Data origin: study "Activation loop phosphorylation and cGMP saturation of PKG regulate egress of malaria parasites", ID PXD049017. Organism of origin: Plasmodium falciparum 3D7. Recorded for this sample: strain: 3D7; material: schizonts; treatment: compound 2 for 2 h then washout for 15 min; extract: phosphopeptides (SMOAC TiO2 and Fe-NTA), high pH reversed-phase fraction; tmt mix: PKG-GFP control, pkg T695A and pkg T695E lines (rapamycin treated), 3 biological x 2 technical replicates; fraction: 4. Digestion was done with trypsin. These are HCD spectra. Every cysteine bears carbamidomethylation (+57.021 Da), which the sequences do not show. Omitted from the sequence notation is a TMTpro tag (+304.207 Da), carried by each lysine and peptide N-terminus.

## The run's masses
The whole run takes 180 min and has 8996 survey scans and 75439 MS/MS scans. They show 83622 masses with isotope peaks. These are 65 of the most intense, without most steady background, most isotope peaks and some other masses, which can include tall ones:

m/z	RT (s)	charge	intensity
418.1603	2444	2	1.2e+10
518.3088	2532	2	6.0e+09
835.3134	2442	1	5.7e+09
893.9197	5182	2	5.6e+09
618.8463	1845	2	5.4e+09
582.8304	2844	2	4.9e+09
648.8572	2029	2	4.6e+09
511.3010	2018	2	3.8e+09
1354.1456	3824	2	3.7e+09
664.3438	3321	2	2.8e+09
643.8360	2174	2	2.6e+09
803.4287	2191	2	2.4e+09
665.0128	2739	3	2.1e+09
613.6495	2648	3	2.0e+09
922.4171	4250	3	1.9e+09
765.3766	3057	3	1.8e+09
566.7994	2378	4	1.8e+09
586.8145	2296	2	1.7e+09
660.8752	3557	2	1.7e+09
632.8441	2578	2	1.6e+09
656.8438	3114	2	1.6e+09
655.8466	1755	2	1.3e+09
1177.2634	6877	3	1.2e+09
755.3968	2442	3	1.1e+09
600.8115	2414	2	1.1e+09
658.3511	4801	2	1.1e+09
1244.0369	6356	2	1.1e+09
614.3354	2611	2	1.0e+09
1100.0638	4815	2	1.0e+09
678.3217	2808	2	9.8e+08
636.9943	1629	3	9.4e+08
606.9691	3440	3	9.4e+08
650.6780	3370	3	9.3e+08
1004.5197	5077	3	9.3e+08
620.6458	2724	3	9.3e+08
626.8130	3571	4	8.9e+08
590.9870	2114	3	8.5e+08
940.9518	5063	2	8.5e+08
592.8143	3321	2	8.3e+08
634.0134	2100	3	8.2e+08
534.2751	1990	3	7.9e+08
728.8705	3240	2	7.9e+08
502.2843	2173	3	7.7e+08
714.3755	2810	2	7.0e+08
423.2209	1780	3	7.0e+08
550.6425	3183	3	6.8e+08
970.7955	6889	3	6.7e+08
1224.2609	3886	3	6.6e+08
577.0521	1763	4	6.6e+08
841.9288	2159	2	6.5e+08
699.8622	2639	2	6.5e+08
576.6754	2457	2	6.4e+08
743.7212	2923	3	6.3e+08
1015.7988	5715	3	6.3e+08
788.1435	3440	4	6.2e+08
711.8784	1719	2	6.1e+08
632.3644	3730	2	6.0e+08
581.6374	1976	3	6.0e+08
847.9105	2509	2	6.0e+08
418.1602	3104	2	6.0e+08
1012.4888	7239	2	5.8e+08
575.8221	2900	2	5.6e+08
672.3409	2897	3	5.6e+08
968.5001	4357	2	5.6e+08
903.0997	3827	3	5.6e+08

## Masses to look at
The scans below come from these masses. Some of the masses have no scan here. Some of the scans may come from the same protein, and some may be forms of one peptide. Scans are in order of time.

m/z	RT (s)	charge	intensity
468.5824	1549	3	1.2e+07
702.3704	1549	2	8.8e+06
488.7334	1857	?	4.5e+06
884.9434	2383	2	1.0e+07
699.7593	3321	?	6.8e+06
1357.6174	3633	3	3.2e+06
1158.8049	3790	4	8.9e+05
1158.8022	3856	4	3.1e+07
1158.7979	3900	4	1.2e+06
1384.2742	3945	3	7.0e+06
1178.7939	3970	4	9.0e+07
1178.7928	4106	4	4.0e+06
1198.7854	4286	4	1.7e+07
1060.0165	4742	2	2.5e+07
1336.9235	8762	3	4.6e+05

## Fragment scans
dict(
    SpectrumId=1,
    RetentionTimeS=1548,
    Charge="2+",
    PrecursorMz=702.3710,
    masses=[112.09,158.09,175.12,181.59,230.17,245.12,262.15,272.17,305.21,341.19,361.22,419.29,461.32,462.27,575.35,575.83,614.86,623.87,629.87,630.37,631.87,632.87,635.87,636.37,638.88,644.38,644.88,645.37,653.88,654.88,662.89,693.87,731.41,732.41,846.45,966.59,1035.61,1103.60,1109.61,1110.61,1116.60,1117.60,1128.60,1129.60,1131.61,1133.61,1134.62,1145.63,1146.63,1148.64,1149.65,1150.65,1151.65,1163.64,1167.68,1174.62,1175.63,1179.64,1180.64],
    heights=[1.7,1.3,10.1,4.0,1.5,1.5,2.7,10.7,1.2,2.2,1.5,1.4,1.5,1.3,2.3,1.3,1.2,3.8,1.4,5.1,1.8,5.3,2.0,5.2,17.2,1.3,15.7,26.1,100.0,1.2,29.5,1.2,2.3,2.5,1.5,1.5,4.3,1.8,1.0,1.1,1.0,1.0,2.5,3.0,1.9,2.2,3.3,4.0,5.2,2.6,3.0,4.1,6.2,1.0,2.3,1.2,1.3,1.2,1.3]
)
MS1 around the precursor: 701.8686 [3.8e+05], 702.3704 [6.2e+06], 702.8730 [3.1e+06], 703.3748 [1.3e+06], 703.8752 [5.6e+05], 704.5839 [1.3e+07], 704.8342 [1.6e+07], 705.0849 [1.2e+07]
Ion assignments: 175.12 [y1]; 262.15 [y2]; 731.41 [b4-H3PO4]; 112.09 [Imm-R-NH3]; 461.32 [b1]; 245.12 [y2-NH3]; 361.22 [y3]; 462.27 [y4]; 158.09 [y1-NH3]; 644.38 [b3-H2O]; 305.21 [intact tag]
Leading candidate: RNSS(+79.97)ITVSR (tentative) / RNS(+79.97)SITVSR (doubtful)
These differ only in where the modification sits.

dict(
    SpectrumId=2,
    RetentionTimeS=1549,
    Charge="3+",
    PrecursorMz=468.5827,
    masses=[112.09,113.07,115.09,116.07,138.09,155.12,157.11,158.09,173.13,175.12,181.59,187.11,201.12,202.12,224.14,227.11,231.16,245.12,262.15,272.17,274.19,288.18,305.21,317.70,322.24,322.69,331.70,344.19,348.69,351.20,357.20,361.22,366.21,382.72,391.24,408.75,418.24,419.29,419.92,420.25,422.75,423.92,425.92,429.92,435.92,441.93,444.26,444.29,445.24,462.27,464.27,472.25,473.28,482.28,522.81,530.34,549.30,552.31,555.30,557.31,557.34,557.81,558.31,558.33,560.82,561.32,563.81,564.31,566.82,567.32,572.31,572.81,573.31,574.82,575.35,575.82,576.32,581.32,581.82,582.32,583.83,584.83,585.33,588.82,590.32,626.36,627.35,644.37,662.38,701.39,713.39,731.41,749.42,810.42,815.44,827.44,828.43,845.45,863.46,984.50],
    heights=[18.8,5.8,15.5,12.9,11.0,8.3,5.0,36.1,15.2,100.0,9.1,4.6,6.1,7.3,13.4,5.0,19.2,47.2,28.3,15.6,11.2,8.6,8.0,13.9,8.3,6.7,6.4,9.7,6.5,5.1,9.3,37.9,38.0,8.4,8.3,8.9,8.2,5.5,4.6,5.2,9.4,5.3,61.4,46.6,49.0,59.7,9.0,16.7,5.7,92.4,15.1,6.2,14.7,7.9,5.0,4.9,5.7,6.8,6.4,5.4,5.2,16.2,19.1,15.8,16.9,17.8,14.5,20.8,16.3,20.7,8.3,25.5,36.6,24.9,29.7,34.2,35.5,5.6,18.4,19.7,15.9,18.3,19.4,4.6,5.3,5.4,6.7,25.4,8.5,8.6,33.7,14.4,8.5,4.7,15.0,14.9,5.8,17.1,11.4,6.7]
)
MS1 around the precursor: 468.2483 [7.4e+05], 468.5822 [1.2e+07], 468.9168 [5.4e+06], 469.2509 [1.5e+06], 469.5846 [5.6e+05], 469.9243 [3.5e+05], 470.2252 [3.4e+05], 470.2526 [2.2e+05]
Ion assignments: 175.12 [y1]; 462.27 [y4]; 435.92 [precursor-H3PO4+++]; 245.12 [y2-NH3]; 366.21 [b4-H3PO4++]; 361.22 [y3]; 158.09 [y1-NH3]; 262.15 [y2]; 231.16 [b1++]; 112.09 [Imm-R-NH3]; 845.45 [y8-H3PO4]; 558.33 [b2-NH3]; 473.28 [b6-H3PO4++]; 731.41 [b4-H3PO4]; 344.19 [y3-NH3]; 422.75 [b5-H3PO4++]; 444.26 [y4-H2O]; 288.18 [b2++]; 662.38 [y6]; 305.21 [intact tag]; 322.69 [b3-H3PO4++]; 331.70 [y6++]; 445.24 [y4-NH3]; 157.11 [y1-H2O]; 522.81 [b7-H3PO4++]
Leading candidate: RNS(+79.97)SITVSR (tentative) / RNSS(+79.97)ITVSR (tentative)
These differ only in where the modification sits.

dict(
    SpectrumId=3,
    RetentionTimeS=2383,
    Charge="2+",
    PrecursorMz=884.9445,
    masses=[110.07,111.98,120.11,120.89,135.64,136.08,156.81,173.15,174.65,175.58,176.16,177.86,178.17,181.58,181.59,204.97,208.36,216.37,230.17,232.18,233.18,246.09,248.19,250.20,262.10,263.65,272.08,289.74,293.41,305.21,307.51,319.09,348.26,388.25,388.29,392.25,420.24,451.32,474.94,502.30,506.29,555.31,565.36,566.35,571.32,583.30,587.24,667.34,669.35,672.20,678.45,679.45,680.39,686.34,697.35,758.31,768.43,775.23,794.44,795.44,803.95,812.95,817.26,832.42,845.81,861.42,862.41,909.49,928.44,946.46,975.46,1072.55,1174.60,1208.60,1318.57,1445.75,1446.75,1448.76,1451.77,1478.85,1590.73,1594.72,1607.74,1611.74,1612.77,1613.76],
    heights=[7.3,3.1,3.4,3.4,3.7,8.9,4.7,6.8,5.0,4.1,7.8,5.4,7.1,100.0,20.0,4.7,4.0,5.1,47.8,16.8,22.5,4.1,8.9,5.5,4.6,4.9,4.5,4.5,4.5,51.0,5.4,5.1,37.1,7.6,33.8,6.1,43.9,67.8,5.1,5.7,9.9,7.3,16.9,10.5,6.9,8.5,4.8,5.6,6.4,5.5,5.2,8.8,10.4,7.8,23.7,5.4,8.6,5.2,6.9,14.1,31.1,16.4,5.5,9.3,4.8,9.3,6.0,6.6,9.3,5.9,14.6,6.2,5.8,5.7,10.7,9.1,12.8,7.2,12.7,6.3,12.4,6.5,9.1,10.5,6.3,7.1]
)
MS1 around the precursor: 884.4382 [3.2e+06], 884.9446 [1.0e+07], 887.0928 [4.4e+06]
Ion assignments: 451.32 [y1]; 305.21 [intact tag]; 420.24 [b1]; 697.35 [b3]; 795.44 [y4 13C]; 566.35 [y2]; 680.39 [y3]; 136.08 [Imm-Y]; 583.30 [b2]; 555.31 [a2]; 794.44 [y4]; 669.35 [a3]; 392.25 [a1]
Leading candidate: DYNYNNNDK picked at isotope +1 (fairly confident)

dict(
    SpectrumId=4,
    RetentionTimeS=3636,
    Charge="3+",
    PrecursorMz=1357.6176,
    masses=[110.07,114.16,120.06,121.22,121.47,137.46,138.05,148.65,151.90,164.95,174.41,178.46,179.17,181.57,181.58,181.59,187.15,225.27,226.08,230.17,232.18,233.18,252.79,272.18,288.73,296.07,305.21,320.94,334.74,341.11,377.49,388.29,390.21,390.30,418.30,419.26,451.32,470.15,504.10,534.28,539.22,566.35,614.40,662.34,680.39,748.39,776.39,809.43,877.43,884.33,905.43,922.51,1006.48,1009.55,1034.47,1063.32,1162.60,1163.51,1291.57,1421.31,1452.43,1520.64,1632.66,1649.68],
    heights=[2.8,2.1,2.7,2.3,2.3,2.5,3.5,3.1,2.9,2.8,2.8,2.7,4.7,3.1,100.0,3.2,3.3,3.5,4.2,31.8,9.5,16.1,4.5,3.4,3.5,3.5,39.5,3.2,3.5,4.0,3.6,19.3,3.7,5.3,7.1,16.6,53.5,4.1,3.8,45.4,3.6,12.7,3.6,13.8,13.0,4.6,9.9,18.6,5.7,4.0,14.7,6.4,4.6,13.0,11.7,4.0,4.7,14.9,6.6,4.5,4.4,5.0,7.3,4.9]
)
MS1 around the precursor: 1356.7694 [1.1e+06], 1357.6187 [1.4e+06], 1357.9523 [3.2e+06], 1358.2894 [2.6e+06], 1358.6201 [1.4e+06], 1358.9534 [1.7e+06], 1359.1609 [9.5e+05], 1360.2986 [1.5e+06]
Ion assignments: 451.32 [y1]; 534.28 [b2]; 305.21 [intact tag]; 809.43 [y4]; 419.26 [b1]; 1163.51 [b7]; 905.43 [b5]; 662.34 [b3]; 680.39 [y3]; 1009.55 [y6]; 566.35 [y2]; 1034.47 [b6]; 776.39 [b4]; 1632.66 [b11-NH3]; 1291.57 [b8]; 922.51 [y5]; 877.43 [a5]; 1520.64 [b10]; 1649.68 [b11]; 1162.60 [y15-H3PO4++]; 748.39 [a4]; 1006.48 [a6]
Leading candidate: NDQNEEEQNDEPTNKNS(+79.97)EEESIENDK (leaning) / NDQNEEEQNDEPT(+79.97)NKNSEEESIENDK (doubtful)
These differ only in where the modification sits.

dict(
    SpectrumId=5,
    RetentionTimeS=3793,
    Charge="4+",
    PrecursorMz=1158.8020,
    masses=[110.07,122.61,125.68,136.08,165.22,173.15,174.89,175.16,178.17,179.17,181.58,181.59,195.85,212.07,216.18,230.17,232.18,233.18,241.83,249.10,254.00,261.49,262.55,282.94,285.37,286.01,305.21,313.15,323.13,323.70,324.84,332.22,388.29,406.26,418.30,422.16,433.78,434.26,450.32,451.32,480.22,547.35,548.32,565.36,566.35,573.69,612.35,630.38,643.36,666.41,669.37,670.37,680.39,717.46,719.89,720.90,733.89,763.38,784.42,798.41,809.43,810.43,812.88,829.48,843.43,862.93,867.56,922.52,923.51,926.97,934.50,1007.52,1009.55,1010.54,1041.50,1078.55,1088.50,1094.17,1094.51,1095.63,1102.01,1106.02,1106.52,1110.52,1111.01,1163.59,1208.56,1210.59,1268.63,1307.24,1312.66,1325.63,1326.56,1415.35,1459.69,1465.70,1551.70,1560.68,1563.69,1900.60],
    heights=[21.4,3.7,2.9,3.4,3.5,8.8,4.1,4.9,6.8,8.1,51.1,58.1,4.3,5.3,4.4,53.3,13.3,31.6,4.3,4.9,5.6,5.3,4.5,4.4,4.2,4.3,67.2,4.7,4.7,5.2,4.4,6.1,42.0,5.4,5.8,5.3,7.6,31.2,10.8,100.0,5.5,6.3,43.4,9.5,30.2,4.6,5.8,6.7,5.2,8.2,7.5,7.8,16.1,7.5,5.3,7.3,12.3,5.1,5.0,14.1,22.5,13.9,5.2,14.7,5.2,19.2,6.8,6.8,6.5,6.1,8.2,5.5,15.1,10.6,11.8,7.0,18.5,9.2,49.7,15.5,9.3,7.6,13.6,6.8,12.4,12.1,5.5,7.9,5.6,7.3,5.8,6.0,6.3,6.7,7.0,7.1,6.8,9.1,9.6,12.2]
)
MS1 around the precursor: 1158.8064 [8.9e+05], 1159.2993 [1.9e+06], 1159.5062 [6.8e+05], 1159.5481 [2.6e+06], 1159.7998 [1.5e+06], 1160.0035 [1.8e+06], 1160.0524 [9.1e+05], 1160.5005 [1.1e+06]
Ion assignments: 451.32 [y1]; 305.21 [intact tag]; 548.32 [b4++]; 434.26 [b1]; 566.35 [y2]; 809.43 [y4]; 862.93 [b9++]; 680.39 [y3]; 1095.63 [b4]; 1009.55 [y6]; 798.41 [b8++]; 1106.52 [b13++ 13C]; 733.89 [b7++]; 1041.50 [b12++]; 433.78 [b2++]; 1106.02 [b13++]; 669.37 [b6++]; 1465.70 [y10-H3PO4]; 922.52 [y5]; 926.97 [b10++]; 612.35 [b5++]; 1208.56 [b22+++]; 406.26 [a1]; 313.15 [internal PTN]
Leading candidate: EKNDQNEEEQNDEPTNKNS(+79.97)EEESIENDK (leaning) / EKNDQNEEEQNDEPT(+79.97)NKNSEEESIENDK (doubtful)
These differ only in where the modification sits.

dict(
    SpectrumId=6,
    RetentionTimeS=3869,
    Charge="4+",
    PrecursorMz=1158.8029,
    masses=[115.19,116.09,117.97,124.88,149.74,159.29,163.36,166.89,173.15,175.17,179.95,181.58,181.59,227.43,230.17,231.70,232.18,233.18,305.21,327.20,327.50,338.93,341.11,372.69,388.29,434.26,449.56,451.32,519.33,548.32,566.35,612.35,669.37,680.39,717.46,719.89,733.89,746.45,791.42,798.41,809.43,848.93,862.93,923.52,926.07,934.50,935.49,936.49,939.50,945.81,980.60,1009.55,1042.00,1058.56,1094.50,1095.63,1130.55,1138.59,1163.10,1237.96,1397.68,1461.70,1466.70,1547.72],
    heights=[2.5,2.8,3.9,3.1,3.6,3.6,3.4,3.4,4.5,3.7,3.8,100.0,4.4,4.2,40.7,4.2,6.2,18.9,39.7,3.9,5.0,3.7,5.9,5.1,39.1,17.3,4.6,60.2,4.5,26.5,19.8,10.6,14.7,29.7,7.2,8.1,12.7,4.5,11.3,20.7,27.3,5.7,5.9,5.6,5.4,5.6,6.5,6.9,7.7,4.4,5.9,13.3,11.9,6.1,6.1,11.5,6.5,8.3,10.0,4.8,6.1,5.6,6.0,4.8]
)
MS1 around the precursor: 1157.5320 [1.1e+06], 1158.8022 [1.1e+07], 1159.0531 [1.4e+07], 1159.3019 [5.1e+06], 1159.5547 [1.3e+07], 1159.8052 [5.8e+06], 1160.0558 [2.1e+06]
Ion assignments: 451.32 [y1]; 305.21 [intact tag]; 680.39 [y3]; 809.43 [y4]; 548.32 [b4++]; 798.41 [b8++]; 566.35 [y2]; 434.26 [b1]; 669.37 [b6++]; 1009.55 [y6]; 733.89 [b7++]; 1095.63 [b4]; 791.42 [y4-H2O]; 612.35 [b5++]; 1138.59 [y7]; 862.93 [b9++]; 980.60 [b3]
Leading candidate: EKNDQNEEEQNDEPTNKNS(+79.97)EEESIENDK (leaning) / EKNDQNEEEQNDEPT(+79.97)NKNSEEESIENDK (doubtful)
These differ only in where the modification sits.

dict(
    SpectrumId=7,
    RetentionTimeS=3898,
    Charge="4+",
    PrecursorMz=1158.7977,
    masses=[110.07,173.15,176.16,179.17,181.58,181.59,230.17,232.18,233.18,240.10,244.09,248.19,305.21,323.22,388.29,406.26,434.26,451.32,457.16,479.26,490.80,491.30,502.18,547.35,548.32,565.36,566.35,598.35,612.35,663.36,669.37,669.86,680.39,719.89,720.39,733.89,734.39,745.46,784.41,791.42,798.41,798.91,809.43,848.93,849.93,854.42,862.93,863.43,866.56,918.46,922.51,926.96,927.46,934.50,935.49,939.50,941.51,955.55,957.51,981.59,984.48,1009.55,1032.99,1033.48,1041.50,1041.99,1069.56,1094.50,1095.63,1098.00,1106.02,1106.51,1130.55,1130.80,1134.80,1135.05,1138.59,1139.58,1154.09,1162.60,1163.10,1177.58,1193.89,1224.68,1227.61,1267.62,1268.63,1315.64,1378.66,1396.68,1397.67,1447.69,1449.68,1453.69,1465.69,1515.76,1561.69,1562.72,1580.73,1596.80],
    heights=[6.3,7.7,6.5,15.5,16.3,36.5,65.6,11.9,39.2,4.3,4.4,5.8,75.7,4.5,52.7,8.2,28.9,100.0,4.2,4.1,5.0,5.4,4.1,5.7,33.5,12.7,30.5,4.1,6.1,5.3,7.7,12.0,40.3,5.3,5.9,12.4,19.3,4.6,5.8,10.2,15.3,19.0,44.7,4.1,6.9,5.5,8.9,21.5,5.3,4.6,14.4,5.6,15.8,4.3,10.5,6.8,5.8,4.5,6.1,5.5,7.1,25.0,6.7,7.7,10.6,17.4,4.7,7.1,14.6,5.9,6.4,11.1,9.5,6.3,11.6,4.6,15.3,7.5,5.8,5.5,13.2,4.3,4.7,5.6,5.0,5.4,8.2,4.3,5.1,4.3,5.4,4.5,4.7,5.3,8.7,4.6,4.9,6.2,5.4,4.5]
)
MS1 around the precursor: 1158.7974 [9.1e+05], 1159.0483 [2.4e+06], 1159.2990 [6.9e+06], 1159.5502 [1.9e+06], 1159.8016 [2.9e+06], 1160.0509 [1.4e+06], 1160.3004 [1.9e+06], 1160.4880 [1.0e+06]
Ion assignments: 451.32 [y1]; 305.21 [intact tag]; 809.43 [y4]; 680.39 [y3]; 548.32 [b4++]; 566.35 [y2]; 434.26 [b1]; 1009.55 [y6]; 734.39 [b7++ 13C]; 798.91 [b8++ 13C]; 1041.99 [b12++ 13C]; 1138.59 [y7]; 798.41 [b8++]; 1095.63 [b4]; 922.51 [y5]; 1163.10 [y15-H3PO4++ 13C]; 733.89 [b7++]; 669.86 [b6++ 13C]; 1106.51 [b13++ 13C]; 1041.50 [b12++]; 791.42 [y4-H2O]; 862.93 [b9++]; 1465.69 [y10-H3PO4]; 406.26 [a1]; 1268.63 [y8 13C]; 669.37 [b6++]; 1032.99 [b12-NH3++]; 1106.02 [b13++]; 612.35 [b5++]; 926.96 [b10++]; 1162.60 [y15-H3PO4++]; 854.42 [b9-NH3++]; 1267.62 [y8]; 866.56 [b2]; 663.36 [y3-NH3]; 1378.66 [y9-H2O]; 490.80 [b3++]; 745.46 [internal PTNK]; 1396.68 [y9]; 502.18 [internal NEEE]
Leading candidate: EKNDQNEEEQNDEPTNKNS(+79.97)EEESIENDK (leaning) / EKNDQNEEEQNDEPT(+79.97)NKNSEEESIENDK (doubtful)
These differ only in where the modification sits.

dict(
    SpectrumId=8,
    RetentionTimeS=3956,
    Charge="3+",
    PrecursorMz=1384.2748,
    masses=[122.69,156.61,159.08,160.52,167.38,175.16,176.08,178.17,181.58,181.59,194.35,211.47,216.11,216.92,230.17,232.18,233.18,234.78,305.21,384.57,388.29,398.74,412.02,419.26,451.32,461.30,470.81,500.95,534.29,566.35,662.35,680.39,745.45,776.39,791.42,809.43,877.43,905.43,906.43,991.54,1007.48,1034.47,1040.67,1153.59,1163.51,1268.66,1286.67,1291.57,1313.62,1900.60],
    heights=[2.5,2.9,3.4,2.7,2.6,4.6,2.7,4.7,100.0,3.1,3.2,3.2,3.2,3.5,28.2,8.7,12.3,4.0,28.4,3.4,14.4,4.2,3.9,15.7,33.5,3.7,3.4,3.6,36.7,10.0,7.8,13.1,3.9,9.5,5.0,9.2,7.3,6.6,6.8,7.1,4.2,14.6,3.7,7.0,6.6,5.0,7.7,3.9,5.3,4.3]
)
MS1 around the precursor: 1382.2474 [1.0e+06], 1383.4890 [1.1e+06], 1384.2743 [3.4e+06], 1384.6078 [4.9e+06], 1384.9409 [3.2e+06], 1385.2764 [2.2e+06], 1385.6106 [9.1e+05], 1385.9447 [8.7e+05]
Ion assignments: 534.29 [b2]; 451.32 [y1]; 305.21 [intact tag]; 419.26 [b1]; 1034.47 [b6]; 680.39 [y3]; 566.35 [y2]; 776.39 [b4]; 809.43 [y4]; 662.35 [b3]; 877.43 [a5]; 991.54 [y6-H3PO4]; 906.43 [b5 13C]; 1163.51 [b7]; 905.43 [b5]; 791.42 [y4-H2O]; 745.45 [internal PTNK]; 1291.57 [b8]
Leading candidate: NDQNEEEQNDEPTNKNS(+79.97)EEES(+79.97)IENDK (leaning) / NDQNEEEQNDEPT(+79.97)NKNSEEES(+79.97)IENDK (doubtful)
These differ only in where the modification sits.

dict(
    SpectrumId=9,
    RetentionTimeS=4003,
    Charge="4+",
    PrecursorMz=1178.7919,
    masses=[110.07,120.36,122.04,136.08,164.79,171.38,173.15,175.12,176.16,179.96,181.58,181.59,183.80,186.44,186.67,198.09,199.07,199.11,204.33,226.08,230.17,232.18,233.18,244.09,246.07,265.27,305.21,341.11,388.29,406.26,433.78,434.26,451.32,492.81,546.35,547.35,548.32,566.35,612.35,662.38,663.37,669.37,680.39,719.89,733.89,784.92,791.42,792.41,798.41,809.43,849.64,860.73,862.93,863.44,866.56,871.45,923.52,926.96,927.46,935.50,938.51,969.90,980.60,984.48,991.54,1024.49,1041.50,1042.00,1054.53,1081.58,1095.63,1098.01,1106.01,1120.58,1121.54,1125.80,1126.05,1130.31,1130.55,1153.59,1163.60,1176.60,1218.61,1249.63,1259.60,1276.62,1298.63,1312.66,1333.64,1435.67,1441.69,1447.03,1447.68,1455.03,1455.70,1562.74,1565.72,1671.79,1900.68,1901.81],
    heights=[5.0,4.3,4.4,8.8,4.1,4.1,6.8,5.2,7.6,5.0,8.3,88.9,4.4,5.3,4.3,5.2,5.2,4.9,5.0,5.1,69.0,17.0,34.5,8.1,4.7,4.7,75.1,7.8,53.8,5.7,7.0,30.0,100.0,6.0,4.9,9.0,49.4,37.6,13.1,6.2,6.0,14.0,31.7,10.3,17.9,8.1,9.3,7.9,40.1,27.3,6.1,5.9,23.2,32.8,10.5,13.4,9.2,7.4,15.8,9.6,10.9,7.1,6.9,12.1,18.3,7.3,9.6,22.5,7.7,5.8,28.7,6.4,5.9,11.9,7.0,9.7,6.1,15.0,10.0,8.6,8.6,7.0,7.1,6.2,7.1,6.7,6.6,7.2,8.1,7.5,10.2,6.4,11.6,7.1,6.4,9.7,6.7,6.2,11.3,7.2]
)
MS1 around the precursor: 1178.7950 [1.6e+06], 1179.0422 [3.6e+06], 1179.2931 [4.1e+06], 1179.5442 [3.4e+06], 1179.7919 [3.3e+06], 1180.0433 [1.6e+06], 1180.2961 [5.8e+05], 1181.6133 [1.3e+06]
Ion assignments: 451.32 [y1]; 305.21 [intact tag]; 548.32 [b4++]; 798.41 [b8++]; 566.35 [y2]; 863.44 [b9++ 13C]; 680.39 [y3]; 434.26 [b1]; 1095.63 [b4]; 809.43 [y4]; 862.93 [b9++]; 1042.00 [b12++ 13C]; 991.54 [y6-H3PO4]; 733.89 [b7++]; 927.46 [b10++ 13C]; 669.37 [b6++]; 612.35 [b5++]; 1120.58 [y7-H3PO4]; 866.56 [b2]; 1041.50 [b12++]; 791.42 [y4-H2O]; 792.41 [y4-NH3]; 926.96 [b10++]; 433.78 [b2++]; 980.60 [b3]; 1249.63 [y8-H3PO4]; 662.38 [y3-H2O]; 663.37 [y3-NH3]; 1106.01 [b13++]; 406.26 [a1]
Leading candidate: EKNDQNEEEQNDEPTNKNS(+79.97)EEES(+79.97)IENDK (leaning) / EKNDQNEEEQNDEPT(+79.97)NKNSEEES(+79.97)IENDK (doubtful)
These differ only in where the modification sits.

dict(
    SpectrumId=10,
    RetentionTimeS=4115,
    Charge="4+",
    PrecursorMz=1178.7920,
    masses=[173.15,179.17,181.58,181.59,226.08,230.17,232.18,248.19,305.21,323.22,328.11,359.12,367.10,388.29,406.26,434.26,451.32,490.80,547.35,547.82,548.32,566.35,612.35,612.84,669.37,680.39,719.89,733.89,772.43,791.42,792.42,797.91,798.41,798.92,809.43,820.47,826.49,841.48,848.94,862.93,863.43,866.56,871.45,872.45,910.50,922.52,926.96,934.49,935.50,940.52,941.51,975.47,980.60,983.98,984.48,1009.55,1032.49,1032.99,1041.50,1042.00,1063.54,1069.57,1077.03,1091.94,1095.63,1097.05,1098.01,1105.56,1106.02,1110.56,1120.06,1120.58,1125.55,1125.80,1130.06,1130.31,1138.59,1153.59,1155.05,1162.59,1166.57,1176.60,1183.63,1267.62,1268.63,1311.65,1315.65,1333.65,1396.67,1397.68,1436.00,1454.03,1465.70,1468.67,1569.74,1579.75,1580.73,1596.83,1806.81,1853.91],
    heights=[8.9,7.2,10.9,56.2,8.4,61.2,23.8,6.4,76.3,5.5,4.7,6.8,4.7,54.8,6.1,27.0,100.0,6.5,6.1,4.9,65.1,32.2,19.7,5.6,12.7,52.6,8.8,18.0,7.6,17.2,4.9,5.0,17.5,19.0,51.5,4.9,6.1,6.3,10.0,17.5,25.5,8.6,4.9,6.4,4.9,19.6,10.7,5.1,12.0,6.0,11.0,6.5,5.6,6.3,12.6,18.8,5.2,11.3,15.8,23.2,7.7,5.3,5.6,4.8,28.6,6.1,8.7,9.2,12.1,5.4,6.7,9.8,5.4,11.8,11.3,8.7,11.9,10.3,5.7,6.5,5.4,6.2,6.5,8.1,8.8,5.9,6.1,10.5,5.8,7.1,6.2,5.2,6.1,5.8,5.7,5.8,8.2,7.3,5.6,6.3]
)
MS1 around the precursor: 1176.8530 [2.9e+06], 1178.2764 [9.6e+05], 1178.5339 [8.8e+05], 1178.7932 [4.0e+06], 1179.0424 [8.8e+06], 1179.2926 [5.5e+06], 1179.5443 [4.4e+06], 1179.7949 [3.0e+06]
Ion assignments: 451.32 [y1]; 305.21 [intact tag]; 548.32 [b4++]; 680.39 [y3]; 809.43 [y4]; 566.35 [y2]; 1095.63 [b4]; 434.26 [b1]; 863.43 [b9++ 13C]; 1042.00 [b12++ 13C]; 612.35 [b5++]; 922.52 [y5]; 798.92 [b8++ 13C]; 1009.55 [y6]; 733.89 [b7++]; 862.93 [b9++]; 798.41 [b8++]; 791.42 [y4-H2O]; 1041.50 [b12++]; 669.37 [b6++]; 984.48 [b11++ 13C]; 1106.02 [b13++]; 1138.59 [y7]; 1032.99 [b12-NH3++]; 926.96 [b10++]; 1120.58 [y7-H2O]; 1268.63 [y8 13C]; 866.56 [b2]; 1267.62 [y8]; 1063.54 [y13-H3PO4++]; 1397.68 [y9 13C]; 359.12 [internal NDE]; 975.47 [b11-NH3++]; 490.80 [b3++]; 983.98 [b11++]; 406.26 [a1]; 547.35 [internal KN]; 1465.70 [y10-H3PO4]; 1396.67 [y9]; 1579.75 [y11-H3PO4]; 980.60 [b3]; 1032.49 [b12-H2O++]
Leading candidate: EKNDQNEEEQNDEPT(+79.97)NKNS(+79.97)EEESIENDK (confident)

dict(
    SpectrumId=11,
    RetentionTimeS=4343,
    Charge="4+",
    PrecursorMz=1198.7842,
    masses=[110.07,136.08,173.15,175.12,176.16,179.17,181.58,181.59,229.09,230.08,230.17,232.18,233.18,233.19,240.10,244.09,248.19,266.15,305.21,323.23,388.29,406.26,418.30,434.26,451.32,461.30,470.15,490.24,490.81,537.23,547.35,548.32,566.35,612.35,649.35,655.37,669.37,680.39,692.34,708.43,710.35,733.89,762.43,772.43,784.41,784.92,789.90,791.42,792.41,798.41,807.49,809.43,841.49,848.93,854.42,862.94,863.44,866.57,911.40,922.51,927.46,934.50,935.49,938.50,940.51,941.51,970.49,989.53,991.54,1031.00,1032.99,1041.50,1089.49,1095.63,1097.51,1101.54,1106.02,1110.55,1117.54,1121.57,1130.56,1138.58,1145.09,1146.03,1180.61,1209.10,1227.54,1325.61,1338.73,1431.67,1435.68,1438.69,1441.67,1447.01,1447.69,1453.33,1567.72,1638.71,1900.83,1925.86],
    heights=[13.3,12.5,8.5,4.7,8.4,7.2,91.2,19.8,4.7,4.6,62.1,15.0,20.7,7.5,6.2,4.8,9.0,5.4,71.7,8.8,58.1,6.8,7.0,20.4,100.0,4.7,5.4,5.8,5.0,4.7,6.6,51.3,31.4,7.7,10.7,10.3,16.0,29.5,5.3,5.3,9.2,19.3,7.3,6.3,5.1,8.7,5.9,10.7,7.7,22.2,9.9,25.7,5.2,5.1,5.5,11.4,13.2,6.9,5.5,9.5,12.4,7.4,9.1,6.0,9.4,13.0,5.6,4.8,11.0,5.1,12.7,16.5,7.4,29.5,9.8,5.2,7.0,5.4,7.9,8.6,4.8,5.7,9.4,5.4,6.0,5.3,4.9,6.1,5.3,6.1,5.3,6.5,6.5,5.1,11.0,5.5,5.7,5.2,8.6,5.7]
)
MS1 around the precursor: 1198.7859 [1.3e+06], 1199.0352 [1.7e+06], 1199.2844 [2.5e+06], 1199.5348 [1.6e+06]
Compared with scan 10, the neutral mass is about 79.97 Da heavier. The peaks in common include scan 10's b9++, b12++, b13++, y1, y2, y3, y4 and y5.
Ion assignments: 451.32 [y1]; 305.21 [intact tag]; 548.32 [b4++]; 566.35 [y2]; 1095.63 [b4]; 680.39 [y3]; 809.43 [y4]; 798.41 [b8++]; 434.26 [b1]; 733.89 [b7++]; 1041.50 [b12++]; 669.37 [b6++]; 863.44 [b9++ 13C]; 1032.99 [b12-NH3++]; 862.94 [b9++]; 991.54 [y6-H3PO4]; 791.42 [y4-H2O]; 1097.51 [b13-NH3++]; 922.51 [y5]; 612.35 [b5++]; 792.41 [y4-NH3]; 1106.02 [b13++]; 866.57 [b2]; 406.26 [a1]; 789.90 [b8-NH3++]; 854.42 [b9-NH3++]; 1146.03 [b14-NH3++]; 490.81 [b3++]
Leading candidate: EKNDQNEEEQNDEPT(+79.97)NKNS(+79.97)EEES(+79.97)IENDK (fairly confident)

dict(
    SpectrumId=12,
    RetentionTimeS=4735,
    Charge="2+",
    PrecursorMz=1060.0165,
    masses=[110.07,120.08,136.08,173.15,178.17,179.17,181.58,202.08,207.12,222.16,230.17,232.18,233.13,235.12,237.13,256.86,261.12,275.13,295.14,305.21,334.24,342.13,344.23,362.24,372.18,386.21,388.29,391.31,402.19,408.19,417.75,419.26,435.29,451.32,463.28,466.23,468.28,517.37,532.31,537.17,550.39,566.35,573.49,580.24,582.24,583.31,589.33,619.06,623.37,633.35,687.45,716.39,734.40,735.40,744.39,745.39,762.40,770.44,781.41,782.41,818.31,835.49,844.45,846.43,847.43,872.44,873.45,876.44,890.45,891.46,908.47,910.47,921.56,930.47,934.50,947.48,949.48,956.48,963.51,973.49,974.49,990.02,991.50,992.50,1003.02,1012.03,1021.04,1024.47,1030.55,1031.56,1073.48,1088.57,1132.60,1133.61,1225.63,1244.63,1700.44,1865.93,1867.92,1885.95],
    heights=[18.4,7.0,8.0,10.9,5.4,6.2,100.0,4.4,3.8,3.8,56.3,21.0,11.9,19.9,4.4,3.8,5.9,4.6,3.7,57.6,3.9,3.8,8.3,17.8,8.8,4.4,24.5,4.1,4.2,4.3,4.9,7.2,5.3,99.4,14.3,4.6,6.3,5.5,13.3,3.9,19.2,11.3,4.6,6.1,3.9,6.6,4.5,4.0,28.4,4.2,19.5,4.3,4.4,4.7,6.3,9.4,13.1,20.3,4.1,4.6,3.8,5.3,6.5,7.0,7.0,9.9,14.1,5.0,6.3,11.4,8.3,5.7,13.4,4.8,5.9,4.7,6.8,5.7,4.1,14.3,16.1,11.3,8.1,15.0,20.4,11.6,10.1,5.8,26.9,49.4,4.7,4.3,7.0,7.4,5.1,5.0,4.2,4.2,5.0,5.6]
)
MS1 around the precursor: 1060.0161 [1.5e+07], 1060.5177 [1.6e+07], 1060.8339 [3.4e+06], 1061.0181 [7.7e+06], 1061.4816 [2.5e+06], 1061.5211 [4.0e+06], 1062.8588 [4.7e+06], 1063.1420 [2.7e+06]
Ion assignments: 451.32 [y1]; 305.21 [intact tag]; 623.37 [y3]; 1030.55 [y6]; 770.44 [y4]; 362.24 [b1]; 463.28 [b2]; 532.31 [b3-H2O]; 762.40 [b5-H2O]; 566.35 [y2]; 908.47 [b6]; 991.50 [b7-H3PO4]; 136.08 [Imm-Y]; 120.08 [Imm-F]; 890.45 [b6-H2O]; 580.24 [internal PYFGD]; 435.29 [a2]; 408.19 [internal PYF]; 633.35 [b4-H2O]; 334.24 [a1]
Leading candidate: GTSTEQT(+79.97)PYFGDK (leaning) / GTS(+79.97)TEQTPYFGDK (doubtful) / GTST(+79.97)EQTPYFGDK (doubtful)
These differ only in where the modification sits.

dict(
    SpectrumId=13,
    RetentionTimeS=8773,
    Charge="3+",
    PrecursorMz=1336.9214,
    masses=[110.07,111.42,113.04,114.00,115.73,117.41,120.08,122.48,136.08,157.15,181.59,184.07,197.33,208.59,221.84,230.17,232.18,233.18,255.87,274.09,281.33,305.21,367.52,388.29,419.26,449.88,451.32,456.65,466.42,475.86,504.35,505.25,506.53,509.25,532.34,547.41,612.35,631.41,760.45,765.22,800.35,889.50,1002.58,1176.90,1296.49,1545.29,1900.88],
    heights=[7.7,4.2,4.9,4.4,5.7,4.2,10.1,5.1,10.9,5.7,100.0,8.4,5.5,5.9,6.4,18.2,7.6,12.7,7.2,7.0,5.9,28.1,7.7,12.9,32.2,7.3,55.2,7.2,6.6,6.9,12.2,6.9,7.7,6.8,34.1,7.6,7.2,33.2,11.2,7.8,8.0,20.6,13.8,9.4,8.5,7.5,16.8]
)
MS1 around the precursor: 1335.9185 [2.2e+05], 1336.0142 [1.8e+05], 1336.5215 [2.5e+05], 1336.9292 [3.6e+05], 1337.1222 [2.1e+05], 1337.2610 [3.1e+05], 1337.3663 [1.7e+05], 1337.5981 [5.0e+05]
Ion assignments: nothing assigned
Leading candidate: no reliable match

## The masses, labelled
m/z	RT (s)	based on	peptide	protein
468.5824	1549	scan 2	RNS(+79.97)SITVSR (site uncertain)	Pre-mRNA splicing factor, putative (O77355)
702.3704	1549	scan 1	RNSS(+79.97)ITVSR (site uncertain)	Pre-mRNA splicing factor, putative (O77355)
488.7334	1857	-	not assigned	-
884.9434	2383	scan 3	DYNYNNNDK picked at isotope +1	peptidylprolyl isomerase (Q8IAW1)
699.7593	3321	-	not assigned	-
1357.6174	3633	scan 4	NDQNEEEQNDEPTNKNS(+79.97)EEESIENDK (site uncertain)	Uncharacterized protein (Q8I3G7)
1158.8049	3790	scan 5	EKNDQNEEEQNDEPTNKNS(+79.97)EEESIENDK (site uncertain)	Uncharacterized protein (Q8I3G7)
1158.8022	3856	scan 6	EKNDQNEEEQNDEPTNKNS(+79.97)EEESIENDK (site uncertain)	Uncharacterized protein (Q8I3G7)
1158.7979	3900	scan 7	EKNDQNEEEQNDEPTNKNS(+79.97)EEESIENDK (site uncertain)	Uncharacterized protein (Q8I3G7)
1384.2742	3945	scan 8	NDQNEEEQNDEPTNKNS(+79.97)EEES(+79.97)IENDK (site uncertain)	Uncharacterized protein (Q8I3G7)
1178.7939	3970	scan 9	EKNDQNEEEQNDEPTNKNS(+79.97)EEES(+79.97)IENDK (site uncertain)	Uncharacterized protein (Q8I3G7)
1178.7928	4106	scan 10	EKNDQNEEEQNDEPT(+79.97)NKNS(+79.97)EEESIENDK	Uncharacterized protein (Q8I3G7)
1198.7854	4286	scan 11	EKNDQNEEEQNDEPT(+79.97)NKNS(+79.97)EEES(+79.97)IENDK	Uncharacterized protein (Q8I3G7)
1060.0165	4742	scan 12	GTSTEQT(+79.97)PYFGDK (site uncertain)	Pre-mRNA splicing factor, putative (O77355)
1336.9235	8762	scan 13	not assigned	-

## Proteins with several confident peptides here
- Scans 1, 2 and 12: 2 peptides of Pre-mRNA splicing factor, putative (PF3D7_0311100, O77355). These scans cover residues 9-21 and 555-563 of its 600 residues.
- Scans 4, 5, 6, 7, 8, 9, 10 and 11: 2 peptides of Uncharacterized protein (PF3D7_0530000, Q8I3G7). These scans cover residues 70-97 of its 97 residues.